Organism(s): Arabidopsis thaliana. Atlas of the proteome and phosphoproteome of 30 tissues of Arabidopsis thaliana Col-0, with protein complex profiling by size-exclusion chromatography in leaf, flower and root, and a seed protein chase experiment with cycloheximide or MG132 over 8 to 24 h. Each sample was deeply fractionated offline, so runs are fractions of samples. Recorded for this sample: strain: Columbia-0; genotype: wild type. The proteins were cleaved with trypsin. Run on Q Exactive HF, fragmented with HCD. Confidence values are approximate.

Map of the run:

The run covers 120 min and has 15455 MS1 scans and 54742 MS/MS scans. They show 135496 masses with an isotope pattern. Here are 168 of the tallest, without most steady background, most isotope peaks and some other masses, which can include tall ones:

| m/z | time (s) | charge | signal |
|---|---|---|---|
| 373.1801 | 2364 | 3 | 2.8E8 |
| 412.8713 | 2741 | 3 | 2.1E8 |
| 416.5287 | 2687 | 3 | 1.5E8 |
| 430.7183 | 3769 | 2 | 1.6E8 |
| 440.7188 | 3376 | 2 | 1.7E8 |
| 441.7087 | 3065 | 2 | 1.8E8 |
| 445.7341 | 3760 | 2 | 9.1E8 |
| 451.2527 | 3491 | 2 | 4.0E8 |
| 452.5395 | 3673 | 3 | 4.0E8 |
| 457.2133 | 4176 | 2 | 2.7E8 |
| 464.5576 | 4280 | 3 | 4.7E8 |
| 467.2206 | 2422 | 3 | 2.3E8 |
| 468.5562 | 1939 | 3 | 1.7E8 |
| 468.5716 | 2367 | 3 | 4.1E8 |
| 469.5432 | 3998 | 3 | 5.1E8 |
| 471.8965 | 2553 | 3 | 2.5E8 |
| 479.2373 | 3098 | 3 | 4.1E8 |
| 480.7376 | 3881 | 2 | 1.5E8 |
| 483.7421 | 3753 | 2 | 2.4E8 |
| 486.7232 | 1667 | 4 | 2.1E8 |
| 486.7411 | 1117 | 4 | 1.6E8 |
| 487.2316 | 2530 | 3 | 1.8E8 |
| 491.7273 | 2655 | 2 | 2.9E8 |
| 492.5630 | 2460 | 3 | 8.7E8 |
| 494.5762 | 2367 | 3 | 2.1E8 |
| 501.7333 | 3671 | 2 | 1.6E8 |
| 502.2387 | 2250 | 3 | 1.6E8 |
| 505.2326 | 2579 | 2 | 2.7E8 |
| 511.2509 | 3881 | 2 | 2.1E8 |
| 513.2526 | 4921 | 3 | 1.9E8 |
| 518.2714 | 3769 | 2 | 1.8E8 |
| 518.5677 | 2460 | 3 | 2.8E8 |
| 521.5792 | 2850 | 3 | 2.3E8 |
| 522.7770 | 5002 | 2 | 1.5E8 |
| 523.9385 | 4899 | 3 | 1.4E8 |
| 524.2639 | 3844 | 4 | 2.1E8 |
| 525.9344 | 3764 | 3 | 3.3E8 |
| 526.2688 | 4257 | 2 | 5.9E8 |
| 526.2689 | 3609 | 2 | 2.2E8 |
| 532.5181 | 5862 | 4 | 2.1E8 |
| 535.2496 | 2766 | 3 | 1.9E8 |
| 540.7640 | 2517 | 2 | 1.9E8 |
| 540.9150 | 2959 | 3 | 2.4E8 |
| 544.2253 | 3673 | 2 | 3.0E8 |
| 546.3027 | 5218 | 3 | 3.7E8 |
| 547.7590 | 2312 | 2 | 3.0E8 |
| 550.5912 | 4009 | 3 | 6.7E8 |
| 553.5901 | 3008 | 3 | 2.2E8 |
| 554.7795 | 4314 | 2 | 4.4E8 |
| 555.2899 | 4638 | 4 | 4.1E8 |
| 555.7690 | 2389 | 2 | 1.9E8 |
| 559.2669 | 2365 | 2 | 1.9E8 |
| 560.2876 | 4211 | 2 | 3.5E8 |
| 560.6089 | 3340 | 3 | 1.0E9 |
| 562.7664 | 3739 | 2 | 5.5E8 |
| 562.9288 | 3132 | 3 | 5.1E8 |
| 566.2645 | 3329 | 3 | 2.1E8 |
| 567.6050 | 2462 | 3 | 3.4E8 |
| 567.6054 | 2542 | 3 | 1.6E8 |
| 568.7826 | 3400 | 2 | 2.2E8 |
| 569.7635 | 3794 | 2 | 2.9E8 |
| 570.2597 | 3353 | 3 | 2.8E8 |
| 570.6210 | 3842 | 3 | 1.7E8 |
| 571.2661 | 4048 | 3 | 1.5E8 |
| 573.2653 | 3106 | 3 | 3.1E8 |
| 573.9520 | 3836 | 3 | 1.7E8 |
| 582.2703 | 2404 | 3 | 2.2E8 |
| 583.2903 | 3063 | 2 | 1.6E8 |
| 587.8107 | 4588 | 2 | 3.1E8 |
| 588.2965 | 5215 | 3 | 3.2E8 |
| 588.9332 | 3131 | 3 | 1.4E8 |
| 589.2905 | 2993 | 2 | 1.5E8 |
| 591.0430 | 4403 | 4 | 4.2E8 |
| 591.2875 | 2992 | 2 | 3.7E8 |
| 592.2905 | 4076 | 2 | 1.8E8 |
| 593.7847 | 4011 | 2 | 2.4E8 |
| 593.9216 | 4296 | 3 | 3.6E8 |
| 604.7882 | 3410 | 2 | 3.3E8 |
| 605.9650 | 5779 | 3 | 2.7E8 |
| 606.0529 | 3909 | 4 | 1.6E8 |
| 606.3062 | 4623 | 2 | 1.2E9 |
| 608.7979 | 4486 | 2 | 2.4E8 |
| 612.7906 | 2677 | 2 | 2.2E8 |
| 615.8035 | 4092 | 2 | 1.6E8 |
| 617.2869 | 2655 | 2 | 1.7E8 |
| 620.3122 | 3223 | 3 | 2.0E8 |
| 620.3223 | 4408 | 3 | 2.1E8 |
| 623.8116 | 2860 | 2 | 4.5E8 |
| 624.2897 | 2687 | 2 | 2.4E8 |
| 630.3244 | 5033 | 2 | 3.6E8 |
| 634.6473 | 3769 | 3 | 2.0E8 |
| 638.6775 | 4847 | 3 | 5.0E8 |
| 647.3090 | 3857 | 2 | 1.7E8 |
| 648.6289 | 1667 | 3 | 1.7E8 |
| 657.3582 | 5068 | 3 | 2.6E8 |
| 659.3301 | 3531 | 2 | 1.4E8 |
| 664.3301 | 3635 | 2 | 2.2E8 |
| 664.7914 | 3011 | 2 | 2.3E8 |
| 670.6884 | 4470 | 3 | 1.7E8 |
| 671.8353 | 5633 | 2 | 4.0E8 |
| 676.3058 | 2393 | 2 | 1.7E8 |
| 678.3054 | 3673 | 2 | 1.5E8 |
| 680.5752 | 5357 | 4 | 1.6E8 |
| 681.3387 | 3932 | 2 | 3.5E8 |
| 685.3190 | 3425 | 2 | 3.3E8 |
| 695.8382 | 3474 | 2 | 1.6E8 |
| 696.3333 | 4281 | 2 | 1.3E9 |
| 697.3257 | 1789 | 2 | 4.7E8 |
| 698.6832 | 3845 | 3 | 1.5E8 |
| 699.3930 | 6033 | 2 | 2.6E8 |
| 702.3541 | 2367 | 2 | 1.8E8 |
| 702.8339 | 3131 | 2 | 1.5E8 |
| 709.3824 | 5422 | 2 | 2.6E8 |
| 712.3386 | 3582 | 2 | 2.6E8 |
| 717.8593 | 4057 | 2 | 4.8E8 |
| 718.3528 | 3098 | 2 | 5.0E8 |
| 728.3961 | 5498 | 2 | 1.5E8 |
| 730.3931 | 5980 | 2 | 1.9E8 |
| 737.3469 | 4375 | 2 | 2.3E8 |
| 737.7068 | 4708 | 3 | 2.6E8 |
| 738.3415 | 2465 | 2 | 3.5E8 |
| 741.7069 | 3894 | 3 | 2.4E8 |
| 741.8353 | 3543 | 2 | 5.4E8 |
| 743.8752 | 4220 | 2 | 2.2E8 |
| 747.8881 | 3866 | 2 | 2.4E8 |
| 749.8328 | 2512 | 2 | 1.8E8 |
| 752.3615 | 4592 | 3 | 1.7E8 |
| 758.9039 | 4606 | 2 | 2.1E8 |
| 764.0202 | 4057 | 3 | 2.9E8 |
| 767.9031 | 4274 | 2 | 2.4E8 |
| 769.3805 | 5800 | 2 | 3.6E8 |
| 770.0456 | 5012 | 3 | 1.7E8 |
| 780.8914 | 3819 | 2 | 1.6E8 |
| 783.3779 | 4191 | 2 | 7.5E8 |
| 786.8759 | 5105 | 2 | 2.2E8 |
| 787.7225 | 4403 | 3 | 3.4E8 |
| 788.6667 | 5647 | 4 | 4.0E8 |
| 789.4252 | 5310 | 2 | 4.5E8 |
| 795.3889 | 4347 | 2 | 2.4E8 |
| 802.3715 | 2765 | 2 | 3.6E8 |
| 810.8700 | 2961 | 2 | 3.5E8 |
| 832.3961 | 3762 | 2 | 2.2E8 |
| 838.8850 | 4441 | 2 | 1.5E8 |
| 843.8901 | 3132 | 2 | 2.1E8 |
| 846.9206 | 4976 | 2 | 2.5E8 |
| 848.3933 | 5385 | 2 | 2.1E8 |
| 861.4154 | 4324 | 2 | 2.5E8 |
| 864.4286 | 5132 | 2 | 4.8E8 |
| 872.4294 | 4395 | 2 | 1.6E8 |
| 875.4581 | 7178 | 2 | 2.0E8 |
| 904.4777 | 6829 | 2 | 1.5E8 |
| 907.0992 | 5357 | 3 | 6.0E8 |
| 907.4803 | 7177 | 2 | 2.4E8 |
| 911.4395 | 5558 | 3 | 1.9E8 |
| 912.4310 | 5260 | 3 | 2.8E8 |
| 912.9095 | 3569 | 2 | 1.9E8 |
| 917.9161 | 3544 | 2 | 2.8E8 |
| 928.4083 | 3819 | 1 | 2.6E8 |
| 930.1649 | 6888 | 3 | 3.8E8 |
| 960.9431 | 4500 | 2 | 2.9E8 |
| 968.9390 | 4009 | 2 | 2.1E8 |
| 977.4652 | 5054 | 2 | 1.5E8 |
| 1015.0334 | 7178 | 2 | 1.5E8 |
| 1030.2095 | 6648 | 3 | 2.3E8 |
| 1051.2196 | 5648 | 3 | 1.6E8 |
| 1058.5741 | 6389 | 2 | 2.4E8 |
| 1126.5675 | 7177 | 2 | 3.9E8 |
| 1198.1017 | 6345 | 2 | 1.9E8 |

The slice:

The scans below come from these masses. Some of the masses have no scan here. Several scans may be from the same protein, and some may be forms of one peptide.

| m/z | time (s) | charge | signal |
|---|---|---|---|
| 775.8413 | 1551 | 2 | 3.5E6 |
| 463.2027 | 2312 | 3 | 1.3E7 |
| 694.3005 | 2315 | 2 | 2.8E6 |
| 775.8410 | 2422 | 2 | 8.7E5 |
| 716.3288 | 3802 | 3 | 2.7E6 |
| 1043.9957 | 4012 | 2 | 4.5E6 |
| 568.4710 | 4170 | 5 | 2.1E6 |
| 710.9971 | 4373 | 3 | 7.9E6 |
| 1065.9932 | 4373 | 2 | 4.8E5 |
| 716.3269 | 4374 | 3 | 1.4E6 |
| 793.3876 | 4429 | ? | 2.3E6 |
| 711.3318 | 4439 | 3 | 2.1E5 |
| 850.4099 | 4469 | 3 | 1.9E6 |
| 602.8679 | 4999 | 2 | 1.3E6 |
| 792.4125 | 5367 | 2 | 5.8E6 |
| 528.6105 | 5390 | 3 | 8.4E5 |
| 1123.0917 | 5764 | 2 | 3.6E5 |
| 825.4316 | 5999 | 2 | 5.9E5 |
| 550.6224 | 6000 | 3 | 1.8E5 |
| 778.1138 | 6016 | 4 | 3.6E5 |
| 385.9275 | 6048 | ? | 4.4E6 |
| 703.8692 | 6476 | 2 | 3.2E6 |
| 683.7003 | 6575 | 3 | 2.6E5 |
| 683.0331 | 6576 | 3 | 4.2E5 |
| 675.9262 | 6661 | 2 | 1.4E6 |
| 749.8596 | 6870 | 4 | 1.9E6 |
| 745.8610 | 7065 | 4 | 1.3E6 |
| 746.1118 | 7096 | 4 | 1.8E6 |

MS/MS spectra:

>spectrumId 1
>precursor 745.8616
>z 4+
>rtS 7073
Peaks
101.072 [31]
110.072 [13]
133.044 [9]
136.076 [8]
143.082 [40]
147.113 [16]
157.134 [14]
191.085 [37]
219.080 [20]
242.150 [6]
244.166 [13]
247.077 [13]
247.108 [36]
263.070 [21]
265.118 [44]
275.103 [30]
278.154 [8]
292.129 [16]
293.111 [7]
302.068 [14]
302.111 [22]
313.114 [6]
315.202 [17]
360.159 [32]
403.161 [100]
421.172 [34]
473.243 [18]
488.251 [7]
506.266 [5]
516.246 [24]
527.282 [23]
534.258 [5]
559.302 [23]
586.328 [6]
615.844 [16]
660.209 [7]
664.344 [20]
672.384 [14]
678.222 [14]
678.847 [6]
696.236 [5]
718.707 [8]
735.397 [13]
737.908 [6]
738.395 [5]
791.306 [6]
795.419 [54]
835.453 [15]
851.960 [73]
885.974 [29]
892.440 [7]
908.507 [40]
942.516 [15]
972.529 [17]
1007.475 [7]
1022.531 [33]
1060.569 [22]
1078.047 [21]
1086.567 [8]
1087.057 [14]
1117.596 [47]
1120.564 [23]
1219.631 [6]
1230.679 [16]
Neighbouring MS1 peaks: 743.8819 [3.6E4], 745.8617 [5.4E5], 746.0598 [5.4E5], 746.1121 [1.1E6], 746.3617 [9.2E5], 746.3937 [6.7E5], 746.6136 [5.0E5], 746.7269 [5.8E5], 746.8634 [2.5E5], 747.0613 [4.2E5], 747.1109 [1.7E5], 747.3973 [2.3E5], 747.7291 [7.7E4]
Rank 1: SMM(+15.99)DGGTIQC(+57.02)LTSILHVIDLDHPDAPK
Est. probability: 95%
Interpreted peaks: 101.072 [imm(Q)], 110.072 [imm(H)], 133.044 [imm(C(cam))], 147.113 [y1], 191.085 [a2], 219.080 [b2], 244.166 [y2], 315.202 [y3], 527.282 [y5], 664.344 [y6], 678.222 [b7-18], 678.847 [y12^2+], 696.236 [b7], 735.397 [y13^2+], 791.306 [b8-18], 835.453 [y15^2+], 885.974 [y16^2+], 942.516 [y17^2+], 1007.475 [y9], 1022.531 [y18^2+], 1078.047 [y19-17^2+], 1086.567 [y19^2+], 1120.564 [y10], 1219.631 [y11]
Probable co-eluting peptide: EYQIIDMLIGPTLKDEVMK (3+, m/z 746.06): 278.154 [y2], 293.111 [b2], 421.172 [b3], 506.266 [y4], 534.258 [b4], 1060.569 [y9], 1117.596 [y10], 1230.679 [y11]

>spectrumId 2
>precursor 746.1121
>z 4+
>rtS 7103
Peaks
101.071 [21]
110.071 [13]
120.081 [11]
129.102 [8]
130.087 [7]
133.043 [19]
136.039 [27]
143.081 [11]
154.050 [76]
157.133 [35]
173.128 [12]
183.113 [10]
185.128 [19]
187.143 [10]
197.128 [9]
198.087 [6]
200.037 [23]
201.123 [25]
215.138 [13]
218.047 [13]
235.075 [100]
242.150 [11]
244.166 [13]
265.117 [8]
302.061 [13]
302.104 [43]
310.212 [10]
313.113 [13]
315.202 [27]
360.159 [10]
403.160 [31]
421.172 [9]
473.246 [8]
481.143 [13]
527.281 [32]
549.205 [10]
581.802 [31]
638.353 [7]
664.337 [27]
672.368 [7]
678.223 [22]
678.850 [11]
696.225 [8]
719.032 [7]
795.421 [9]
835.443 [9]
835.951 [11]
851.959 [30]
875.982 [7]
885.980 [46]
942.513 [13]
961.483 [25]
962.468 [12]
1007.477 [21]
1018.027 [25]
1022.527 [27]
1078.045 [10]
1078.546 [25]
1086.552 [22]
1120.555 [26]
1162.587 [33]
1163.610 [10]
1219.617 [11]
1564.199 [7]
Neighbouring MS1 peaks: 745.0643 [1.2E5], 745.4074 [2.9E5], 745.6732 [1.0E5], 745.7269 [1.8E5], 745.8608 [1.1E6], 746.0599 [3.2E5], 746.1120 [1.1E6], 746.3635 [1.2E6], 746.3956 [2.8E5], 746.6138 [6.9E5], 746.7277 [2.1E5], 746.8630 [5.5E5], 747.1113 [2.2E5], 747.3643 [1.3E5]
Rank 1: SM(+15.99)MDGGTIQC(+57.02)LTSILHVIDLDHPDAPK as its M+1 isotope
Est. probability: 99%
Interpreted peaks: 101.071 [imm(Q)], 110.071 [imm(H)], 129.102 [y1-18], 130.087 [y1-17], 133.043 [imm(C(cam))], 235.075 [b2], 244.166 [y2], 315.202 [y3], 481.143 [b4], 527.281 [y5], 664.337 [y6], 678.223 [b7-18], 678.850 [y12^2+], 696.225 [b7], 835.443 [y15^2+], 835.951 [y15^2+ isotope], 885.980 [y16^2+], 942.513 [y17^2+], 1007.477 [y9], 1022.527 [y18^2+], 1078.045 [y19-17^2+], 1078.546 [y19-17^2+ isotope], 1086.552 [y19^2+], 1120.555 [y10], 1219.617 [y11]

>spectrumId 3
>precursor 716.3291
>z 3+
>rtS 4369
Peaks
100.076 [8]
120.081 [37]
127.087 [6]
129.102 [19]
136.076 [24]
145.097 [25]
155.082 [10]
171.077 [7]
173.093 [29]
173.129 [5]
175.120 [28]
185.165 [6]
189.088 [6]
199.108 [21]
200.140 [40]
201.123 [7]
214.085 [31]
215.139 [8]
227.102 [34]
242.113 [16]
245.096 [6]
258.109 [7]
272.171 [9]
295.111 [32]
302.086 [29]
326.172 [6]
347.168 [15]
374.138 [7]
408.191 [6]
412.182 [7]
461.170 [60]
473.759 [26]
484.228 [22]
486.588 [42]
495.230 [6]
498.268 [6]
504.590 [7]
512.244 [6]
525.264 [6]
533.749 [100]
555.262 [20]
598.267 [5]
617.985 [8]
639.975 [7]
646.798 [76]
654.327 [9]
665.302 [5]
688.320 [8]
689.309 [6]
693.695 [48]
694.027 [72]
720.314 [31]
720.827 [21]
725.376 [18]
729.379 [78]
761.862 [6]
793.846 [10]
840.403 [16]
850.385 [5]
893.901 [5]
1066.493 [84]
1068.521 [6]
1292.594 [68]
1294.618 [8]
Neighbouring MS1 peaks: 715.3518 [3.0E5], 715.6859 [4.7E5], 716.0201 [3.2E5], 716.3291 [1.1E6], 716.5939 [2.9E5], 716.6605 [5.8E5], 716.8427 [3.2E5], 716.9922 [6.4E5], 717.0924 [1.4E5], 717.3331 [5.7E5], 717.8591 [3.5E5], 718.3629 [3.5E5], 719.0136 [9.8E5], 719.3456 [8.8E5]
Rank 1: ATSTSLFM(+15.99)PEPEDAVAHGDR
Est. probability: 99%
Interpreted peaks: 120.081 [imm(F)], 145.097 [a2], 155.082 [b2-18], 171.077 [internal-TS-18], 173.093 [b2], 173.129 [internal-SL-28], 175.120 [y1], 189.088 [internal-TS], 199.108 [internal-PE-28], 201.123 [internal-SL], 227.102 [internal-PE], 242.113 [b3-18], 245.096 [internal-M(+15.99)P], 295.111 [internal-FM(+15.99)], 347.168 [y3], 374.138 [internal-M(+15.99)PE], 412.182 [y8-17^2+], 484.228 [y4], 495.230 [internal-SLFM(+15.99)], 533.749 [y10^2+], 555.262 [y5], 598.267 [y11^2+], 646.798 [y12^2+], 654.327 [y6], 688.320 [y13-64^2+], 720.314 [y13^2+], 725.376 [y7], 793.846 [y14^2+], 840.403 [y8], 850.385 [y15^2+], 893.901 [y16^2+], 1066.493 [y10], 1292.594 [y12]

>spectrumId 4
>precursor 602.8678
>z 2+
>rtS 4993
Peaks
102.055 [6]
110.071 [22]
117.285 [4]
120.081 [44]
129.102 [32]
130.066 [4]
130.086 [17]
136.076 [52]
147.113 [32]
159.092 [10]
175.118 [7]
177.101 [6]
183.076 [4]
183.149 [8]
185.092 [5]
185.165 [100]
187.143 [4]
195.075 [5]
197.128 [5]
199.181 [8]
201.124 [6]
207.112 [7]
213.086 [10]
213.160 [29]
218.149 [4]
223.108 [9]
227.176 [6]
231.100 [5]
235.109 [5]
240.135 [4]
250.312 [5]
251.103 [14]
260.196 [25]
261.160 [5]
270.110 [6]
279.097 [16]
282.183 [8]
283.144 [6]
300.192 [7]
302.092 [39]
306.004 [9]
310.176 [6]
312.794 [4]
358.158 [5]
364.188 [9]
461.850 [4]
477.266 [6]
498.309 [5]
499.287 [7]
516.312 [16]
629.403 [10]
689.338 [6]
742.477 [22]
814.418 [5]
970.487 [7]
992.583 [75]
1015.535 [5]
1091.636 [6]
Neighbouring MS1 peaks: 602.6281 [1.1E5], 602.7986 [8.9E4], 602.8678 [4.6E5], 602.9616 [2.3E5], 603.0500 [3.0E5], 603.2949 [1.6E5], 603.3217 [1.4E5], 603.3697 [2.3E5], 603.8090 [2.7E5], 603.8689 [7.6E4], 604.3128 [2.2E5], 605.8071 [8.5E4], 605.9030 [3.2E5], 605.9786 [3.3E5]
Rank 1: IVSYLIQQLK
Est. probability: 99%
Interpreted peaks: 129.102 [y1-18], 130.086 [y1-17], 136.076 [imm(Y)], 147.113 [y1], 185.165 [a2], 199.181 [internal-LI-28], 213.160 [b2], 223.108 [internal-SY-28], 227.176 [internal-LI], 251.103 [internal-SY], 260.196 [y2], 282.183 [b3-18], 300.192 [b3], 364.188 [internal-SYL], 499.287 [y4-17], 516.312 [y4], 629.403 [y5], 742.477 [y6], 992.583 [y8], 1091.636 [y9]

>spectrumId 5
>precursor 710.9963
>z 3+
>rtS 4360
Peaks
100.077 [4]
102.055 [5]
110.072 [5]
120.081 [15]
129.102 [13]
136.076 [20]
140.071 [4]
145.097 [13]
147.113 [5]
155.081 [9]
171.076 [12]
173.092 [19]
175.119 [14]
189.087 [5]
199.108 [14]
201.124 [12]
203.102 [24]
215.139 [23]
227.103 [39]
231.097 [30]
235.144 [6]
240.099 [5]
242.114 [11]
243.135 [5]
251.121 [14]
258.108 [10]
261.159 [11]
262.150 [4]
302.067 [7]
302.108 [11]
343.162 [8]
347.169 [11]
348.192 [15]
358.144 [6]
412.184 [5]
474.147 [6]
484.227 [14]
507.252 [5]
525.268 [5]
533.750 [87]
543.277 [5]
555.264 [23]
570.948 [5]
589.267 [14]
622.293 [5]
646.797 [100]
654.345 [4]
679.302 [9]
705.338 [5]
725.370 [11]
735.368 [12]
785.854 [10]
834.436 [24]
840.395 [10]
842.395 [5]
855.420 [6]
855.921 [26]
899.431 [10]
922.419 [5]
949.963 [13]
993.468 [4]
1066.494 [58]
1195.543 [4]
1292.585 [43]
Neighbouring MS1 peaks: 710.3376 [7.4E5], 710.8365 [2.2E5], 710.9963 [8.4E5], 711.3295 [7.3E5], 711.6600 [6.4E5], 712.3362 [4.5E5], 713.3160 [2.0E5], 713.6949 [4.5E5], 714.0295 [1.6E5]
Compared with scan 3, the neutral mass is about 16.00 Da lighter. Shared peaks include scan 3's y4, y5, y7, y8, y10, y10^2+, y12 and y12^2+. Moved by the same mass, divided by the ion's charge: scan 3's y14^2+ to 785.854, y15^2+ to 842.395.
Rank 1: ATSTSLFMPEPEDAVAHGDR
Est. probability: 99%
Interpreted peaks: 102.055 [imm(E)], 110.072 [imm(H)], 120.081 [imm(F)], 145.097 [a2], 155.081 [b2-18], 171.076 [internal-TS-18], 173.092 [b2], 175.119 [y1], 189.087 [internal-TS], 199.108 [internal-PE-28], 201.124 [internal-SL], 227.103 [internal-PE], 242.114 [b3-18], 261.159 [internal-LF], 343.162 [b4-18], 347.169 [y3], 348.192 [internal-SLF], 358.144 [internal-MPE], 484.227 [y4], 533.750 [y10^2+], 543.277 [b6-18], 555.264 [y5], 589.267 [y11-18^2+], 646.797 [y12^2+], 725.370 [y7], 785.854 [y14^2+], 840.395 [y8], 842.395 [y15^2+], 1066.494 [y10], 1195.543 [y11], 1292.585 [y12]

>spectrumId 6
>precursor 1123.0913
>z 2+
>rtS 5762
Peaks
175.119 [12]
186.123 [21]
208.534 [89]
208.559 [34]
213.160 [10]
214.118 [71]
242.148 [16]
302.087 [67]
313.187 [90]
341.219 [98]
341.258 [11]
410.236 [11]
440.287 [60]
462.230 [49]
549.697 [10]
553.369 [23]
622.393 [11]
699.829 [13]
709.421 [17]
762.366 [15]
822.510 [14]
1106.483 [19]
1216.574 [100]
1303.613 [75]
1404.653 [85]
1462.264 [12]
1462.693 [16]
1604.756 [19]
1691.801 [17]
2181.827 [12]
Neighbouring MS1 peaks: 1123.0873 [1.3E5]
Rank 1: VLQVLSSLTSPIDESNVGTER as its M+1 isotope
Est. probability: 99%
Interpreted peaks: 175.119 [y1], 186.123 [internal-NV-28], 213.160 [b2], 214.118 [internal-NV], 242.148 [internal-LQ], 341.219 [b3], 440.287 [b4], 462.230 [y4], 553.369 [b5], 622.393 [b6-18], 709.421 [b7-18], 762.366 [y7], 822.510 [b8-18], 1216.574 [y11], 1303.613 [y12], 1404.653 [y13], 1604.756 [y15], 1691.801 [y16]

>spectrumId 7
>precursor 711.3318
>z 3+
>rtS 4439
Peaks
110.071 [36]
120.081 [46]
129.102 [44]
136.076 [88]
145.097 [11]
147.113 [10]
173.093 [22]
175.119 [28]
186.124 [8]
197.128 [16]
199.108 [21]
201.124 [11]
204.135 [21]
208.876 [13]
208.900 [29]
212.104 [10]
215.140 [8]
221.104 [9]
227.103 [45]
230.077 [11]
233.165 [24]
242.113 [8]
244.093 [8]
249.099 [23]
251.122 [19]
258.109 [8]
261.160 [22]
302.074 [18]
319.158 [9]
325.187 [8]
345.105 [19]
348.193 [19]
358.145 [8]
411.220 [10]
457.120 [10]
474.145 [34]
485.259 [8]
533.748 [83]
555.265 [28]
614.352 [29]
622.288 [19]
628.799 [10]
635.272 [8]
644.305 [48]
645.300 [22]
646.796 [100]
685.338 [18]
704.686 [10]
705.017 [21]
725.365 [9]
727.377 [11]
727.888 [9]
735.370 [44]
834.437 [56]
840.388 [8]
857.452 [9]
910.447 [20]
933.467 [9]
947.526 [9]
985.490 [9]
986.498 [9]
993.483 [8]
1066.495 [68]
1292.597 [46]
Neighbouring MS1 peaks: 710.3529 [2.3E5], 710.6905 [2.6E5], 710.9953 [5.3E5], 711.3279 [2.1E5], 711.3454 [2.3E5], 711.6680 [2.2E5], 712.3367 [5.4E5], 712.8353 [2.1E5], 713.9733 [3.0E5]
Rank 1: ATSTSLFMPEPEDAVAHGDR as its M+1 isotope
Est. probability: 90%
Interpreted peaks: 110.071 [imm(H)], 120.081 [imm(F)], 145.097 [a2], 173.093 [b2], 175.119 [y1], 242.113 [b3-18], 319.158 [y6-17^2+], 348.193 [internal-SLF], 358.145 [internal-MPE], 533.748 [y10^2+], 555.265 [y5], 646.796 [y12^2+], 725.365 [y7], 840.388 [y8], 1066.495 [y10], 1292.597 [y12]

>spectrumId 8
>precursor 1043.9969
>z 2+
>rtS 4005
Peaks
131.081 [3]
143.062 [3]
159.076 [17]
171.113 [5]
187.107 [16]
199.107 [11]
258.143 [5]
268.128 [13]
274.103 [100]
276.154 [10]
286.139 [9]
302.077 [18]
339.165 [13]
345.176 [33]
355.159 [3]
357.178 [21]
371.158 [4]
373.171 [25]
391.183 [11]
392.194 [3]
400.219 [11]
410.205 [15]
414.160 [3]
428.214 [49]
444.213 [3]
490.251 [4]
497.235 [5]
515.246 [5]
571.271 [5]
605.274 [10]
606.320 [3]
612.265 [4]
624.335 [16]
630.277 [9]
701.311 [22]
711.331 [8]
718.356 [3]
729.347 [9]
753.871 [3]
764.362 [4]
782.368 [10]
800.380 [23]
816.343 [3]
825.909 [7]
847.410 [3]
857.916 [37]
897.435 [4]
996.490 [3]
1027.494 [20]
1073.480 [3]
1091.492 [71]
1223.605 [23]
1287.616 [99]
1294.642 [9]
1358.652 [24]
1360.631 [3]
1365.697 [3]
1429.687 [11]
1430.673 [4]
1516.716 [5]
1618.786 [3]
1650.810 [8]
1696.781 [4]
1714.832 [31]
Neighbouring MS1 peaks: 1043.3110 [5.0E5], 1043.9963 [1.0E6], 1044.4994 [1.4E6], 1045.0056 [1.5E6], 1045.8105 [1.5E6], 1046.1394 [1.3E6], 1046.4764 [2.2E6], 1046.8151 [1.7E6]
Rank 1: SADVPTSAAPVPM(+15.99)EIDVDEK
Est. probability: 99%
Interpreted peaks: 131.081 [a2], 159.076 [b2], 171.113 [internal-PT-28], 199.107 [internal-PT], 258.143 [y2-18], 274.103 [b3], 276.154 [y2], 286.139 [internal-ADV], 345.176 [a4], 355.159 [b4-18], 357.178 [internal-PTSA], 373.171 [b4], 391.183 [y3], 428.214 [internal-PTSAA], 490.251 [y4], 571.271 [b6], 605.274 [y5], 711.331 [b8-18], 718.356 [y6], 729.347 [b8], 782.368 [b9-18], 800.380 [b9], 825.909 [y16-64^2+], 847.410 [y7], 857.916 [y16^2+], 897.435 [b10], 996.490 [b11], 1027.494 [y9-64], 1073.480 [y9-18], 1091.492 [y9], 1287.616 [y11], 1358.652 [y12], 1365.697 [y13-64], 1429.687 [y13], 1516.716 [y14], 1714.832 [y16]

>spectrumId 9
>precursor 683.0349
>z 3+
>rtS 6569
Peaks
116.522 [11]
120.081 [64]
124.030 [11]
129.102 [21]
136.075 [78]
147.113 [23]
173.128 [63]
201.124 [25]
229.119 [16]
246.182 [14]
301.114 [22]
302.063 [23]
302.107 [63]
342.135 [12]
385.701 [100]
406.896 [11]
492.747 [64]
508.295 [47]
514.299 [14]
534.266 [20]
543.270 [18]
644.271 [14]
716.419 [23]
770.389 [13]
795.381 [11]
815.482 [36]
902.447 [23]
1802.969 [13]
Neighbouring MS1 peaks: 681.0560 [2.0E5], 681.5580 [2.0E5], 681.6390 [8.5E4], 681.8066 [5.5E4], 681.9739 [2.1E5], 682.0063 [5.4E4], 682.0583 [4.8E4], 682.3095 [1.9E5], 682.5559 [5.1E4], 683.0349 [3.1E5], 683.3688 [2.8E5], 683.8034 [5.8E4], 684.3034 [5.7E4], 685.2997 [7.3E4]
Rank 1: RLTHFDVDTFVEEVLVK
Est. probability: 99%
Interpreted peaks: 120.081 [imm(F)], 129.102 [y1-18], 147.113 [y1], 201.124 [internal-VE-28], 229.119 [internal-VE], 246.182 [y2], 385.701 [b6^2+], 492.747 [b8^2+], 508.295 [b4], 534.266 [b9-18^2+], 543.270 [b9^2+], 716.419 [y6], 770.389 [b6], 795.381 [b13^2+], 815.482 [y7]

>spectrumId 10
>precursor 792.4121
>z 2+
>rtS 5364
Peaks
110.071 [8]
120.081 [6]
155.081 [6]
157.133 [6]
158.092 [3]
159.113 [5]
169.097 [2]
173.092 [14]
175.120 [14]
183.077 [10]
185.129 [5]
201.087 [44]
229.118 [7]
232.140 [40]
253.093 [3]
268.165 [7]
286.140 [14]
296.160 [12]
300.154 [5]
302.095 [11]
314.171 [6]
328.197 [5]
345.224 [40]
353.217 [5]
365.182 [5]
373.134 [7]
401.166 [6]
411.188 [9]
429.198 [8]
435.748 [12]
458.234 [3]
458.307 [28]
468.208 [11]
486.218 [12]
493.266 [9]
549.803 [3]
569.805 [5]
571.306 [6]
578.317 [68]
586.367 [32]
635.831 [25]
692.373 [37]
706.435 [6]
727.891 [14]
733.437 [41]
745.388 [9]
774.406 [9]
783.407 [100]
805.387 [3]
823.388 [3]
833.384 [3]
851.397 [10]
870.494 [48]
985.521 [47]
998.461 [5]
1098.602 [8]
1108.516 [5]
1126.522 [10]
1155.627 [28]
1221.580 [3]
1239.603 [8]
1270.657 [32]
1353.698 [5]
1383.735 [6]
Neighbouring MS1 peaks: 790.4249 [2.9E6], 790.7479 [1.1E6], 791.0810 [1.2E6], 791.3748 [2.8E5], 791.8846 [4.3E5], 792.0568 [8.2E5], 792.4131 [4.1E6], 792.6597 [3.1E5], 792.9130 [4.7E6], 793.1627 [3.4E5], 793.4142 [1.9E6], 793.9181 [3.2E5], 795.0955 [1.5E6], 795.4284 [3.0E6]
Rank 1: EALDGLDHFQILGR
Est. probability: 99%
Interpreted peaks: 110.071 [imm(H)], 120.081 [imm(F)], 157.133 [internal-AL-28], 158.092 [y1-17], 173.092 [a2], 175.120 [y1], 183.077 [b2-18], 185.129 [internal-AL], 201.087 [b2], 229.118 [internal-LD], 232.140 [y2], 253.093 [internal-DH], 286.140 [internal-LDG], 296.160 [b3-18], 300.154 [internal-ALD], 314.171 [b3], 328.197 [y3-17], 345.224 [y3], 401.166 [internal-DGLD], 411.188 [b4-18], 429.198 [b4], 435.748 [y7^2+], 458.307 [y4], 468.208 [b5-18], 486.218 [b5], 493.266 [y8^2+], 549.803 [y9^2+], 569.805 [y10-17^2+], 578.317 [y10^2+], 586.367 [y5], 635.831 [y11^2+], 692.373 [y12^2+], 727.891 [y13^2+], 733.437 [y6], 783.407 [parent-18^2+], 833.384 [b8-18], 851.397 [b8], 870.494 [y7], 985.521 [y8], 998.461 [b9], 1098.602 [y9], 1108.516 [b10-18], 1126.522 [b10], 1155.627 [y10], 1221.580 [b11-18], 1239.603 [b11], 1270.657 [y11], 1383.735 [y12]

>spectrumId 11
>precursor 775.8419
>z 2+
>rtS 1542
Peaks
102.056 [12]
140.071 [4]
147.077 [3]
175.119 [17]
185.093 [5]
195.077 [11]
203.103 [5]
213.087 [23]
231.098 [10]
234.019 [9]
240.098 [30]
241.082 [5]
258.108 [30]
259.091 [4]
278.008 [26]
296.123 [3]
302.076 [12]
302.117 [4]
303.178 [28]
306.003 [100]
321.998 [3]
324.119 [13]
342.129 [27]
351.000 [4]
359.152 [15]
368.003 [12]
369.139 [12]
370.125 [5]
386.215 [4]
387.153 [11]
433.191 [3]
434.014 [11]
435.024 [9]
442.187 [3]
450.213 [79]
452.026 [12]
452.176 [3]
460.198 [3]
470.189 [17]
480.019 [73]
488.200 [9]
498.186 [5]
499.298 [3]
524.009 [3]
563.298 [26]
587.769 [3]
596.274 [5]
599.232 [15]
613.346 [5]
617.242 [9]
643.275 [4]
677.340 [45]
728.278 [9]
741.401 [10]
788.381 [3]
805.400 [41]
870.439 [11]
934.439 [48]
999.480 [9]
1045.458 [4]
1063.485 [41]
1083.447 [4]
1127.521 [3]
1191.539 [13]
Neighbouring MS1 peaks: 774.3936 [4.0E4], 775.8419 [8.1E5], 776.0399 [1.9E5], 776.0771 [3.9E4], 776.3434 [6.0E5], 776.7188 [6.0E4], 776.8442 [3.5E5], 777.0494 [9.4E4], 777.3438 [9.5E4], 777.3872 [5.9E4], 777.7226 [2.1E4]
Rank 1: ETEQEEQNIM(+15.99)QR
Est. probability: 99%
Interpreted peaks: 102.056 [a1], 175.119 [y1], 203.103 [a2], 213.087 [b2-18], 231.098 [b2], 240.098 [internal-EQ-18], 241.082 [internal-EE-18], 258.108 [internal-EQ], 259.091 [internal-EE], 303.178 [y2], 342.129 [b3-18], 369.139 [internal-EQE-18], 386.215 [y3-64], 387.153 [internal-EQE], 433.191 [y3-17], 450.213 [y3], 470.189 [b4-18], 488.200 [b4], 499.298 [y4-64], 563.298 [y4], 596.274 [y9^2+], 599.232 [b5-18], 613.346 [y5-64], 617.242 [b5], 677.340 [y5], 728.278 [b6-18], 741.401 [y6-64], 805.400 [y6], 870.439 [y7-64], 934.439 [y7], 999.480 [y8-64], 1063.485 [y8], 1191.539 [y9]

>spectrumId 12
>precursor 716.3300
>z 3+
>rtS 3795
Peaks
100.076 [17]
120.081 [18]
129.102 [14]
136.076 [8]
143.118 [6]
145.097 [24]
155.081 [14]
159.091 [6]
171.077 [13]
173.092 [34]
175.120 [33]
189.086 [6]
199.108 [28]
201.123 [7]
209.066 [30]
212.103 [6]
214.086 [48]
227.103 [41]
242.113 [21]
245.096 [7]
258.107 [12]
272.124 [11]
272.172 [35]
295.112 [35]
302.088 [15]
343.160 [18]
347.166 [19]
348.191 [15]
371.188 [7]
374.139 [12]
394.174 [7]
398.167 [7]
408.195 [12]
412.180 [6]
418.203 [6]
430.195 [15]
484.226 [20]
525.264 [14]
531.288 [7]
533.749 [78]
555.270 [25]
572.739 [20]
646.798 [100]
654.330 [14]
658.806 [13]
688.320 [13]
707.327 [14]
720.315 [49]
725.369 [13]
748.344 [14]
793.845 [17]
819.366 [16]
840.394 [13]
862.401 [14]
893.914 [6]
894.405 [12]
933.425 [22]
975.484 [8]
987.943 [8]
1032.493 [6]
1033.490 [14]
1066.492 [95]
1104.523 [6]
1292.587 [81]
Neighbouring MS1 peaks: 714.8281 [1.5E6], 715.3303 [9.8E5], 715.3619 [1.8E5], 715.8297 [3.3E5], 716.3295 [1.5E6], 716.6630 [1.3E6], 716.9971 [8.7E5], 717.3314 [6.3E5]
Same precursor as scan 3, but 10 min earlier. Shared peaks include scan 3's y8, y10, y10^2+, y12, y12^2+, y13^2+, y14^2+ and y16^2+.
Rank 1: ATSTSLFM(+15.99)PEPEDAVAHGDR
Est. probability: 99%
Interpreted peaks: 120.081 [imm(F)], 145.097 [a2], 155.081 [b2-18], 171.077 [internal-TS-18], 173.092 [b2], 175.120 [y1], 189.086 [internal-TS], 199.108 [internal-PE-28], 201.123 [internal-SL], 227.103 [internal-PE], 242.113 [b3-18], 245.096 [internal-M(+15.99)P], 295.112 [internal-FM(+15.99)], 343.160 [b4-18], 347.166 [y3], 348.191 [internal-SLF], 374.139 [internal-M(+15.99)PE], 408.195 [internal-LFM(+15.99)], 430.195 [b5-18], 484.226 [y4], 533.749 [y10^2+], 555.270 [y5], 646.798 [y12^2+], 654.330 [y6], 688.320 [y13-64^2+], 720.315 [y13^2+], 725.369 [y7], 793.845 [y14^2+], 840.394 [y8], 893.914 [y16^2+], 987.943 [y18^2+], 1066.492 [y10], 1292.587 [y12]

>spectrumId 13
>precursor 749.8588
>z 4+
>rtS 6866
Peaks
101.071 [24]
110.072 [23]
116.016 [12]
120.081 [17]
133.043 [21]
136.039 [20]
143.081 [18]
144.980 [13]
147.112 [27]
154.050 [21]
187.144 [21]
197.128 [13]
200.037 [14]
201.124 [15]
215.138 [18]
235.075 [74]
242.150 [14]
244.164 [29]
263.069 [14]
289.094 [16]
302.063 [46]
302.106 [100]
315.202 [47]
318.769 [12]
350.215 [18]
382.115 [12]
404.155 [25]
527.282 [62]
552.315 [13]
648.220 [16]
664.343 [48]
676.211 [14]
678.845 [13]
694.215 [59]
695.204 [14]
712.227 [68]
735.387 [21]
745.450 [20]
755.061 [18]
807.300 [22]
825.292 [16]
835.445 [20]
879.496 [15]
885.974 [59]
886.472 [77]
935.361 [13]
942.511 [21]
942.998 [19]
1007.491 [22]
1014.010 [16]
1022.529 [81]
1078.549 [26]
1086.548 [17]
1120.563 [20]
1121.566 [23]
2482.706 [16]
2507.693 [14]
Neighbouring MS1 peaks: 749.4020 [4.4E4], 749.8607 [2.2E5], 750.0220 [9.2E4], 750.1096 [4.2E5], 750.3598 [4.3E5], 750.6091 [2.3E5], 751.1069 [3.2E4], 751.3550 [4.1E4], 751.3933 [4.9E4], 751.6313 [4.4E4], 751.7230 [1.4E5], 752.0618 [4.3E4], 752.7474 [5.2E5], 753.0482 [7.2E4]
Compared with scan 1, this peptide measures about 15.99 Da heavier. Recurring here: scan 1's y10, y12^2+, y13^2+, y15^2+, y16^2+, y17^2+, y18^2+ and y19^2+. Shifted by that mass: scan 1's b2 to 235.075, b7 to 712.227.
Rank 1: SM(+15.99)M(+15.99)DGGTIQC(+57.02)LTSILHVIDLDHPDAPK
Est. probability: 99%
Interpreted peaks: 101.071 [imm(Q)], 110.072 [imm(H)], 133.043 [imm(C(cam))], 147.112 [y1], 187.144 [internal-TI-28], 197.128 [internal-TI-18], 201.124 [internal-SI], 215.138 [internal-TI], 235.075 [b2], 242.150 [internal-IQ], 244.164 [y2], 263.069 [internal-M(+15.99)D], 289.094 [internal-QC(+57.02)], 315.202 [y3], 382.115 [b3], 527.282 [y5], 664.343 [y6], 678.845 [y12^2+], 694.215 [b7-18], 712.227 [b7], 735.387 [y13^2+], 807.300 [b8-18], 835.445 [y15^2+], 885.974 [y16^2+], 886.472 [y16^2+ isotope], 935.361 [b9-18], 942.511 [y17^2+], 1007.491 [y9], 1014.010 [y18-17^2+], 1022.529 [y18^2+], 1086.548 [y19^2+], 1120.563 [y10], 1121.566 [y10 isotope]

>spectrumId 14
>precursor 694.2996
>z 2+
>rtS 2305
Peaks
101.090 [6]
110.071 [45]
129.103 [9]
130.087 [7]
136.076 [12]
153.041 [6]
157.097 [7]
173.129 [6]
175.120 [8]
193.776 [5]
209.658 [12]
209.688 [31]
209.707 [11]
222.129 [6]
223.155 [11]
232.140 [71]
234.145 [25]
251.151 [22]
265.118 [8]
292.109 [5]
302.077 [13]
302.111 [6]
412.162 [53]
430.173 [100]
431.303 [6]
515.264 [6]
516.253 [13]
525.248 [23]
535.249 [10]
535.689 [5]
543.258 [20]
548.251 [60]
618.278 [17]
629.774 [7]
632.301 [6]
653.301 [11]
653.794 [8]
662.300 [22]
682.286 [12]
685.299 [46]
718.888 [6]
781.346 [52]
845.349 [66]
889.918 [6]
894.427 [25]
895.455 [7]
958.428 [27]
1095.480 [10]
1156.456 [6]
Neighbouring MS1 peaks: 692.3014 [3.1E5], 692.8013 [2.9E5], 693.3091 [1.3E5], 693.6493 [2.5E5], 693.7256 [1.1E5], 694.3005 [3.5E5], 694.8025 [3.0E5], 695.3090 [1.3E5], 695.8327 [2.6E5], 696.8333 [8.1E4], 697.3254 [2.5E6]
Rank 1: EYHIYM(+15.99)TSDGR
Est. probability: 99%
Interpreted peaks: 110.071 [imm(H)], 136.076 [imm(Y)], 175.120 [y1], 223.155 [internal-HI-28], 232.140 [y2], 251.151 [internal-HI], 265.118 [a2], 412.162 [b3-18], 430.173 [b3], 515.264 [a4], 516.253 [y9-64^2+], 525.248 [b4-18], 535.249 [y5], 543.258 [b4], 548.251 [y9^2+], 629.774 [y10^2+], 662.300 [parent-64^2+], 682.286 [y6], 685.299 [parent-18^2+], 781.346 [y7-64], 845.349 [y7], 958.428 [y8], 1095.480 [y9], 1156.456 [b9]

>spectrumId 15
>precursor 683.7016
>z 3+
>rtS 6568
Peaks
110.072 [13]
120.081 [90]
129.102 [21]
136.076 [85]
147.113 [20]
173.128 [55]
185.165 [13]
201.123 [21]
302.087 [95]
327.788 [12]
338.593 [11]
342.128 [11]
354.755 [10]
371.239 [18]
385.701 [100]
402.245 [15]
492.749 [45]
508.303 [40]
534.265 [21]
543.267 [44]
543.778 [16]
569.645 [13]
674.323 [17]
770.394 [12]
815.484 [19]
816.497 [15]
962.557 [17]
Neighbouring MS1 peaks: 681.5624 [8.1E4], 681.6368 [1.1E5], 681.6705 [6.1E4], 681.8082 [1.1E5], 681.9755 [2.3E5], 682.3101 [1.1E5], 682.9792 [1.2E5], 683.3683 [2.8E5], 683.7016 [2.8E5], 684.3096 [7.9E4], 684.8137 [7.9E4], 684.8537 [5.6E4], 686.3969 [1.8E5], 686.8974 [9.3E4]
Rank 1: RLTHFDVDTFVEEVLVK as its M+2 isotope
Est. probability: 90%
Interpreted peaks: 110.072 [imm(H)], 120.081 [imm(F)], 129.102 [y1-18], 147.113 [y1], 371.239 [b3], 385.701 [b6^2+], 492.749 [b8^2+], 508.303 [b4], 534.265 [b9-18^2+], 543.267 [b9^2+], 770.394 [b6], 815.484 [y7], 962.557 [y8]

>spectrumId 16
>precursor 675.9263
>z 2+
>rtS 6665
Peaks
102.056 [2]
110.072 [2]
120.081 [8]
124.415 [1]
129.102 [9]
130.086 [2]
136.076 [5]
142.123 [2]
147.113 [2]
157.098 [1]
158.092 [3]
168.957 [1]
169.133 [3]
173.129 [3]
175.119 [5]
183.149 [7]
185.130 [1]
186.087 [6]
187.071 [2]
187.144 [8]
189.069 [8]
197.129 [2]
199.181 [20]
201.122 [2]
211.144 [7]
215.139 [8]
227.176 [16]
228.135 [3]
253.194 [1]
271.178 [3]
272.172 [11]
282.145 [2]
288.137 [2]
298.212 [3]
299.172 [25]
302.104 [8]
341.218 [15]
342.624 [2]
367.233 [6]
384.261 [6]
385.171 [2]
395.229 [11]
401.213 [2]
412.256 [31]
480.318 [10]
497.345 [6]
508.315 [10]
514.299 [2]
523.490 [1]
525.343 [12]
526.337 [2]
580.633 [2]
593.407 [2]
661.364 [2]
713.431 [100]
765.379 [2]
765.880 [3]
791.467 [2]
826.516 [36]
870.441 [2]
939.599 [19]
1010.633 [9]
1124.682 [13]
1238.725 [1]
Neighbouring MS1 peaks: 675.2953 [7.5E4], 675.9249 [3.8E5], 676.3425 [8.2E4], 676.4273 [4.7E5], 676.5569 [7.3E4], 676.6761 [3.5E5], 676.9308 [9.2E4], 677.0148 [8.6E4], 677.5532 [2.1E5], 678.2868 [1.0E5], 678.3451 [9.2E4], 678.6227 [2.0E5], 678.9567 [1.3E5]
Rank 1: LLNALLPILQSR
Est. probability: 99%
Interpreted peaks: 158.092 [y1-17], 175.119 [y1], 183.149 [internal-LP-28], 185.130 [internal-AL], 186.087 [internal-NA], 199.181 [a2], 211.144 [internal-LP], 227.176 [b2], 228.135 [internal-LN], 298.212 [internal-ALL], 299.172 [internal-LNA], 341.218 [b3], 384.261 [a4], 395.229 [b4-17], 412.256 [b4], 497.345 [a5], 508.315 [b5-17], 525.343 [b5], 713.431 [y6], 826.516 [y7], 939.599 [y8], 1010.633 [y9], 1124.682 [y10]

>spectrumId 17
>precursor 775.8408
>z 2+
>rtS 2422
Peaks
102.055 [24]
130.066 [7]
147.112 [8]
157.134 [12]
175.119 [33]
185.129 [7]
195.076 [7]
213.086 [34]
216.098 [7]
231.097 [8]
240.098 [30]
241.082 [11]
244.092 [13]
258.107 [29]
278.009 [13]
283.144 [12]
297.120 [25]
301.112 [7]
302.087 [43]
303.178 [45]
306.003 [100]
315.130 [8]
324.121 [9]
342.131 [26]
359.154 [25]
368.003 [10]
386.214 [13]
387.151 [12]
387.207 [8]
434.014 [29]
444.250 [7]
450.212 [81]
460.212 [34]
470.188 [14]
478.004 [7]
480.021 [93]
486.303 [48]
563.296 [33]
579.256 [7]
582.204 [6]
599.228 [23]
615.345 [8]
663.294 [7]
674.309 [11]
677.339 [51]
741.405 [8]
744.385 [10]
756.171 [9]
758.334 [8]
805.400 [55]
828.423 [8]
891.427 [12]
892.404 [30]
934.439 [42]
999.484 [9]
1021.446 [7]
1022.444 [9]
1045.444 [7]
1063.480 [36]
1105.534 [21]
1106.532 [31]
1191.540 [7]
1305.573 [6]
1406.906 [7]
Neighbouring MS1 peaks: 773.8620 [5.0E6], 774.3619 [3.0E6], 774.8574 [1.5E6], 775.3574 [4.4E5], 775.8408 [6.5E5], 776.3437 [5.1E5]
The same precursor as scan 11, but 15 min later. The peaks in common include scan 11's y2, y3, y4, y5, y6, y7, y8 and y9.
Rank 1: ETEQEEQNIM(+15.99)QR
Est. probability: 99%
Interpreted peaks: 102.055 [a1], 175.119 [y1], 213.086 [b2-18], 231.097 [b2], 303.178 [y2], 342.131 [b3-18], 359.154 [internal-TEQ], 386.214 [y3-64], 387.151 [internal-EQE], 450.212 [y3], 470.188 [b4-18], 563.296 [y4], 599.228 [b5-18], 677.339 [y5], 805.400 [y6], 934.439 [y7], 999.484 [y8-64], 1063.480 [y8], 1191.540 [y9]

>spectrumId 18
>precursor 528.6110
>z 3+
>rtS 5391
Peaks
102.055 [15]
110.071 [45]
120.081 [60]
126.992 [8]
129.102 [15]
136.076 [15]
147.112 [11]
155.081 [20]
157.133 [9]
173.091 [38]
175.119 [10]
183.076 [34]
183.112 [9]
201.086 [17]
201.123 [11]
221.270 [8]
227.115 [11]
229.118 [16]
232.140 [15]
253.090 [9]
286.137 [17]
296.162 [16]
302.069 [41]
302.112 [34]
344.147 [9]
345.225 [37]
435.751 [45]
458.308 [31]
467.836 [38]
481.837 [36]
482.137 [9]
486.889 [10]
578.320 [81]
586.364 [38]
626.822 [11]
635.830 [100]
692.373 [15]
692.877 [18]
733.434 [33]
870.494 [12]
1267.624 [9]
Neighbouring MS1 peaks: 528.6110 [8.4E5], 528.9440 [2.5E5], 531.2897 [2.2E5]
The same neutral mass as scan 10, at another charge and at about the same time. Shared peaks include scan 10's y4, y5, y6, y7, y7^2+, y10^2+, y11^2+ and y12^2+.
Rank 1: EALDGLDHFQILGR
Est. probability: 99%
Interpreted peaks: 102.055 [a1], 110.071 [imm(H)], 120.081 [imm(F)], 173.091 [a2], 175.119 [y1], 183.076 [b2-18], 201.086 [b2], 201.123 [internal-LD-28], 229.118 [internal-LD], 232.140 [y2], 296.162 [b3-18], 345.225 [y3], 435.751 [y7^2+], 458.308 [y4], 578.320 [y10^2+], 586.364 [y5], 626.822 [y11-18^2+], 635.830 [y11^2+], 692.373 [y12^2+], 692.877 [y12^2+ isotope], 733.434 [y6], 870.494 [y7]

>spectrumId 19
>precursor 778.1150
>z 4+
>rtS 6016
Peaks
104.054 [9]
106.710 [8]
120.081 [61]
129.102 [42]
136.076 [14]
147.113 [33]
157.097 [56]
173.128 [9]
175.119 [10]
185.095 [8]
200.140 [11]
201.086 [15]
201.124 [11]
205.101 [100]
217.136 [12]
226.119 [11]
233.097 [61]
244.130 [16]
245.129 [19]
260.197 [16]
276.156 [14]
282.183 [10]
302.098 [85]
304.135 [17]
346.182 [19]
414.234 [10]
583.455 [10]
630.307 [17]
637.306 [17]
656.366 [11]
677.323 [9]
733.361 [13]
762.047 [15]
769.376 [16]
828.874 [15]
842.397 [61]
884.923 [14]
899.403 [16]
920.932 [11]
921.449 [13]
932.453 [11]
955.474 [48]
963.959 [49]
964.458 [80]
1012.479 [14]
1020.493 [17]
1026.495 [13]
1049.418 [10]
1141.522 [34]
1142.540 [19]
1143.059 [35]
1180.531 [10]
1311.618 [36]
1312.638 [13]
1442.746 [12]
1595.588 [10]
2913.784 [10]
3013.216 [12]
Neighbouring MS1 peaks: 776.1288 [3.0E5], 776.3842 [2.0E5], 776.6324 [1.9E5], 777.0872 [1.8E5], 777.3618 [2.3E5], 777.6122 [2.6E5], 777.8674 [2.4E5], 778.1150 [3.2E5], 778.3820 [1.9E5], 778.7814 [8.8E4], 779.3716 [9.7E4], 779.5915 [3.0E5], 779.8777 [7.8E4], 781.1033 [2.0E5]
Rank 1: TMAEDTSSPFISALTSDM(+15.99)HILPDFHGNR as its M+3 isotope
Est. probability: 90%
Interpreted peaks: 104.054 [imm(M)], 120.081 [imm(F)], 175.119 [y1], 205.101 [a2], 233.097 [b2], 304.135 [b3], 346.182 [y3], 630.307 [y5], 762.047 [y20^3+], 842.397 [y7], 884.923 [y15^2+], 955.474 [y8], 963.959 [y17^2+], 964.458 [y17^2+ isotope], 1020.493 [y18^2+], 1049.418 [b10-18], 1142.540 [y20^2+], 1180.531 [b11]

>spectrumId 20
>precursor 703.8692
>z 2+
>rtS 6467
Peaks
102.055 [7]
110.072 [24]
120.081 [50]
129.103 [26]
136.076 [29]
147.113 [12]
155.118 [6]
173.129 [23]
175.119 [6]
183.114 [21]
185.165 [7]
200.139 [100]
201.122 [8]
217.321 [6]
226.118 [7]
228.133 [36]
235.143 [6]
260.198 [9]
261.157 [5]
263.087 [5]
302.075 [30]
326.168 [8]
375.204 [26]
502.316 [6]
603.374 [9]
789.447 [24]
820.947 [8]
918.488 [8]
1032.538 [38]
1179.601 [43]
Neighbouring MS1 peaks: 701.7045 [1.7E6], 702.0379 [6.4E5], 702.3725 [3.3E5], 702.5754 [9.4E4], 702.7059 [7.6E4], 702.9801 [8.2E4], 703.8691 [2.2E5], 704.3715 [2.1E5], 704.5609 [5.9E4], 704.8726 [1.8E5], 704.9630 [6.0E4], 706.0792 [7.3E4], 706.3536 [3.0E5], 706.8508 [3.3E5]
Rank 1: NLFNEWTLELK
Est. probability: 99%
Interpreted peaks: 102.055 [imm(E)], 120.081 [imm(F)], 129.103 [y1-18], 147.113 [y1], 200.139 [a2], 228.133 [b2], 260.198 [y2], 375.204 [b3], 502.316 [y4], 603.374 [y5], 789.447 [y6], 918.488 [y7], 1032.538 [y8], 1179.601 [y9]

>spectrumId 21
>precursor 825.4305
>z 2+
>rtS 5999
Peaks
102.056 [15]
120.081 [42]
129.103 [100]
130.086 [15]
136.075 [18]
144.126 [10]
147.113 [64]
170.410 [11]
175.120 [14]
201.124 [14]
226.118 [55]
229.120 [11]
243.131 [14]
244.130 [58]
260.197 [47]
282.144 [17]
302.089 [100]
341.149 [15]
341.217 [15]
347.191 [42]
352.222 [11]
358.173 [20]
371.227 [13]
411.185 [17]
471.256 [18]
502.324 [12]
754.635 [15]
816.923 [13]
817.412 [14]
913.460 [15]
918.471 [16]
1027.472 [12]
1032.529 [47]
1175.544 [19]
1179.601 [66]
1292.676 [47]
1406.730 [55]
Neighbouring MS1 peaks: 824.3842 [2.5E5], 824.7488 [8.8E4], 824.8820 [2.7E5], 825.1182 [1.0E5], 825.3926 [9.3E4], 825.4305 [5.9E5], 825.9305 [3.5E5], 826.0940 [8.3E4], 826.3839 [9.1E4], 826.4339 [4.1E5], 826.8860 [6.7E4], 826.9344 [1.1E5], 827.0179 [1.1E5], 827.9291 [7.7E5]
Compared with scan 20, this peptide measures about 243.12 Da heavier. Recurring here: that scan's y1, y2, y4, y8 and y9. Shifted by that mass: that scan's b2 to 471.256 (b4 here).
Rank 1: DKNLFNEWTLELK
Est. probability: 99%
Interpreted peaks: 102.056 [imm(E)], 120.081 [imm(F)], 129.103 [y1-18], 130.086 [y1-17], 147.113 [y1], 226.118 [b2-18], 244.130 [b2], 260.197 [y2], 341.149 [b3-17], 358.173 [b3], 371.227 [y3-18], 471.256 [b4], 502.324 [y4], 816.923 [parent-17^2+], 1032.529 [y8], 1179.601 [y9], 1292.676 [y10], 1406.730 [y11]

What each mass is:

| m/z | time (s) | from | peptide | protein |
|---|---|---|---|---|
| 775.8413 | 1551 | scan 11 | ETEQEEQNIM(+15.99)QR | UPL1 |
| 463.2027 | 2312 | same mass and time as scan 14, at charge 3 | EYHIYM(+15.99)TSDGR | ASP3 |
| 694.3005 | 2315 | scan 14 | EYHIYM(+15.99)TSDGR | ASP3 |
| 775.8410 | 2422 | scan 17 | ETEQEEQNIM(+15.99)QR | UPL1 |
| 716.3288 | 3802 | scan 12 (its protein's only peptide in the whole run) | ATSTSLFM(+15.99)PEPEDAVAHGDR | SAC3A (rests on one peptide) |
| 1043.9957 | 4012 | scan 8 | SADVPTSAAPVPM(+15.99)EIDVDEK | UPL1 |
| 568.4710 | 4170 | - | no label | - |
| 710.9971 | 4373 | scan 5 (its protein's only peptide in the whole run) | ATSTSLFMPEPEDAVAHGDR | SAC3A (rests on one peptide) |
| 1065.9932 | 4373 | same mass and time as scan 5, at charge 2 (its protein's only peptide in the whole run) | ATSTSLFMPEPEDAVAHGDR | SAC3A (rests on one peptide) |
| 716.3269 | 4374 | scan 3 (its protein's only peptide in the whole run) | ATSTSLFM(+15.99)PEPEDAVAHGDR | SAC3A (rests on one peptide) |
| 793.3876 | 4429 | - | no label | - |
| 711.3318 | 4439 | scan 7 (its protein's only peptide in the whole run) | ATSTSLFMPEPEDAVAHGDR as its M+1 isotope | SAC3A (rests on one peptide) |
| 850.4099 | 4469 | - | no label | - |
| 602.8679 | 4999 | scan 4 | IVSYLIQQLK | UPL1 |
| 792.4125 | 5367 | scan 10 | EALDGLDHFQILGR | UPL1 |
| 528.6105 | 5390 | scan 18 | EALDGLDHFQILGR | UPL1 |
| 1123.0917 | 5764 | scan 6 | VLQVLSSLTSPIDESNVGTER as its M+1 isotope | UPL1 |
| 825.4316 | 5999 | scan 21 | DKNLFNEWTLELK | ASP3 |
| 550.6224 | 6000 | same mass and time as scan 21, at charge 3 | DKNLFNEWTLELK | ASP3 |
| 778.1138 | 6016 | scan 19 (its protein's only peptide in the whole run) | TMAEDTSSPFISALTSDM(+15.99)HILPDFHGNR as its M+3 isotope | FGGY carbohydrate kinase domain-containing protein (A0A5S9XZF4) (rests on one peptide) |
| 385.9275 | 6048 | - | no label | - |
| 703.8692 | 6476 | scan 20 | NLFNEWTLELK | ASP3 |
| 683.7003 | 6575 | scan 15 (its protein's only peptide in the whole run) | RLTHFDVDTFVEEVLVK as its M+2 isotope | MYN21.1 (rests on one peptide) |
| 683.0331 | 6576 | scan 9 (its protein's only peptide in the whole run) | RLTHFDVDTFVEEVLVK | MYN21.1 (rests on one peptide) |
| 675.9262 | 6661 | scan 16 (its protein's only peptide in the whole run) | LLNALLPILQSR | PCP1 (rests on one peptide) |
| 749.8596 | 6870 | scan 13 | SM(+15.99)M(+15.99)DGGTIQC(+57.02)LTSILHVIDLDHPDAPK | UPL1 |
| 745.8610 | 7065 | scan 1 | SMM(+15.99)DGGTIQC(+57.02)LTSILHVIDLDHPDAPK | UPL1 |
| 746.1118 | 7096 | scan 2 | SM(+15.99)MDGGTIQC(+57.02)LTSILHVIDLDHPDAPK as its M+1 isotope | UPL1 |

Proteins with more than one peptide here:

- Scans 1, 2, 4, 6, 8, 10, 11, 13, 17 and 18: 6 peptides of E3 ubiquitin-protein ligase UPL1 (UPL1, Q8GY23). These scans cover residues 676-695, 1399-1408, 1969-1995, 2203-2216 and 3115-3147 of its 3681 residues.
- Scans 14, 20 and 21: 3 peptides of Aspartate aminotransferase 3, chloroplastic (ASP3, P46644). These scans cover residues 349-361 and 413-423 of its 449 residues.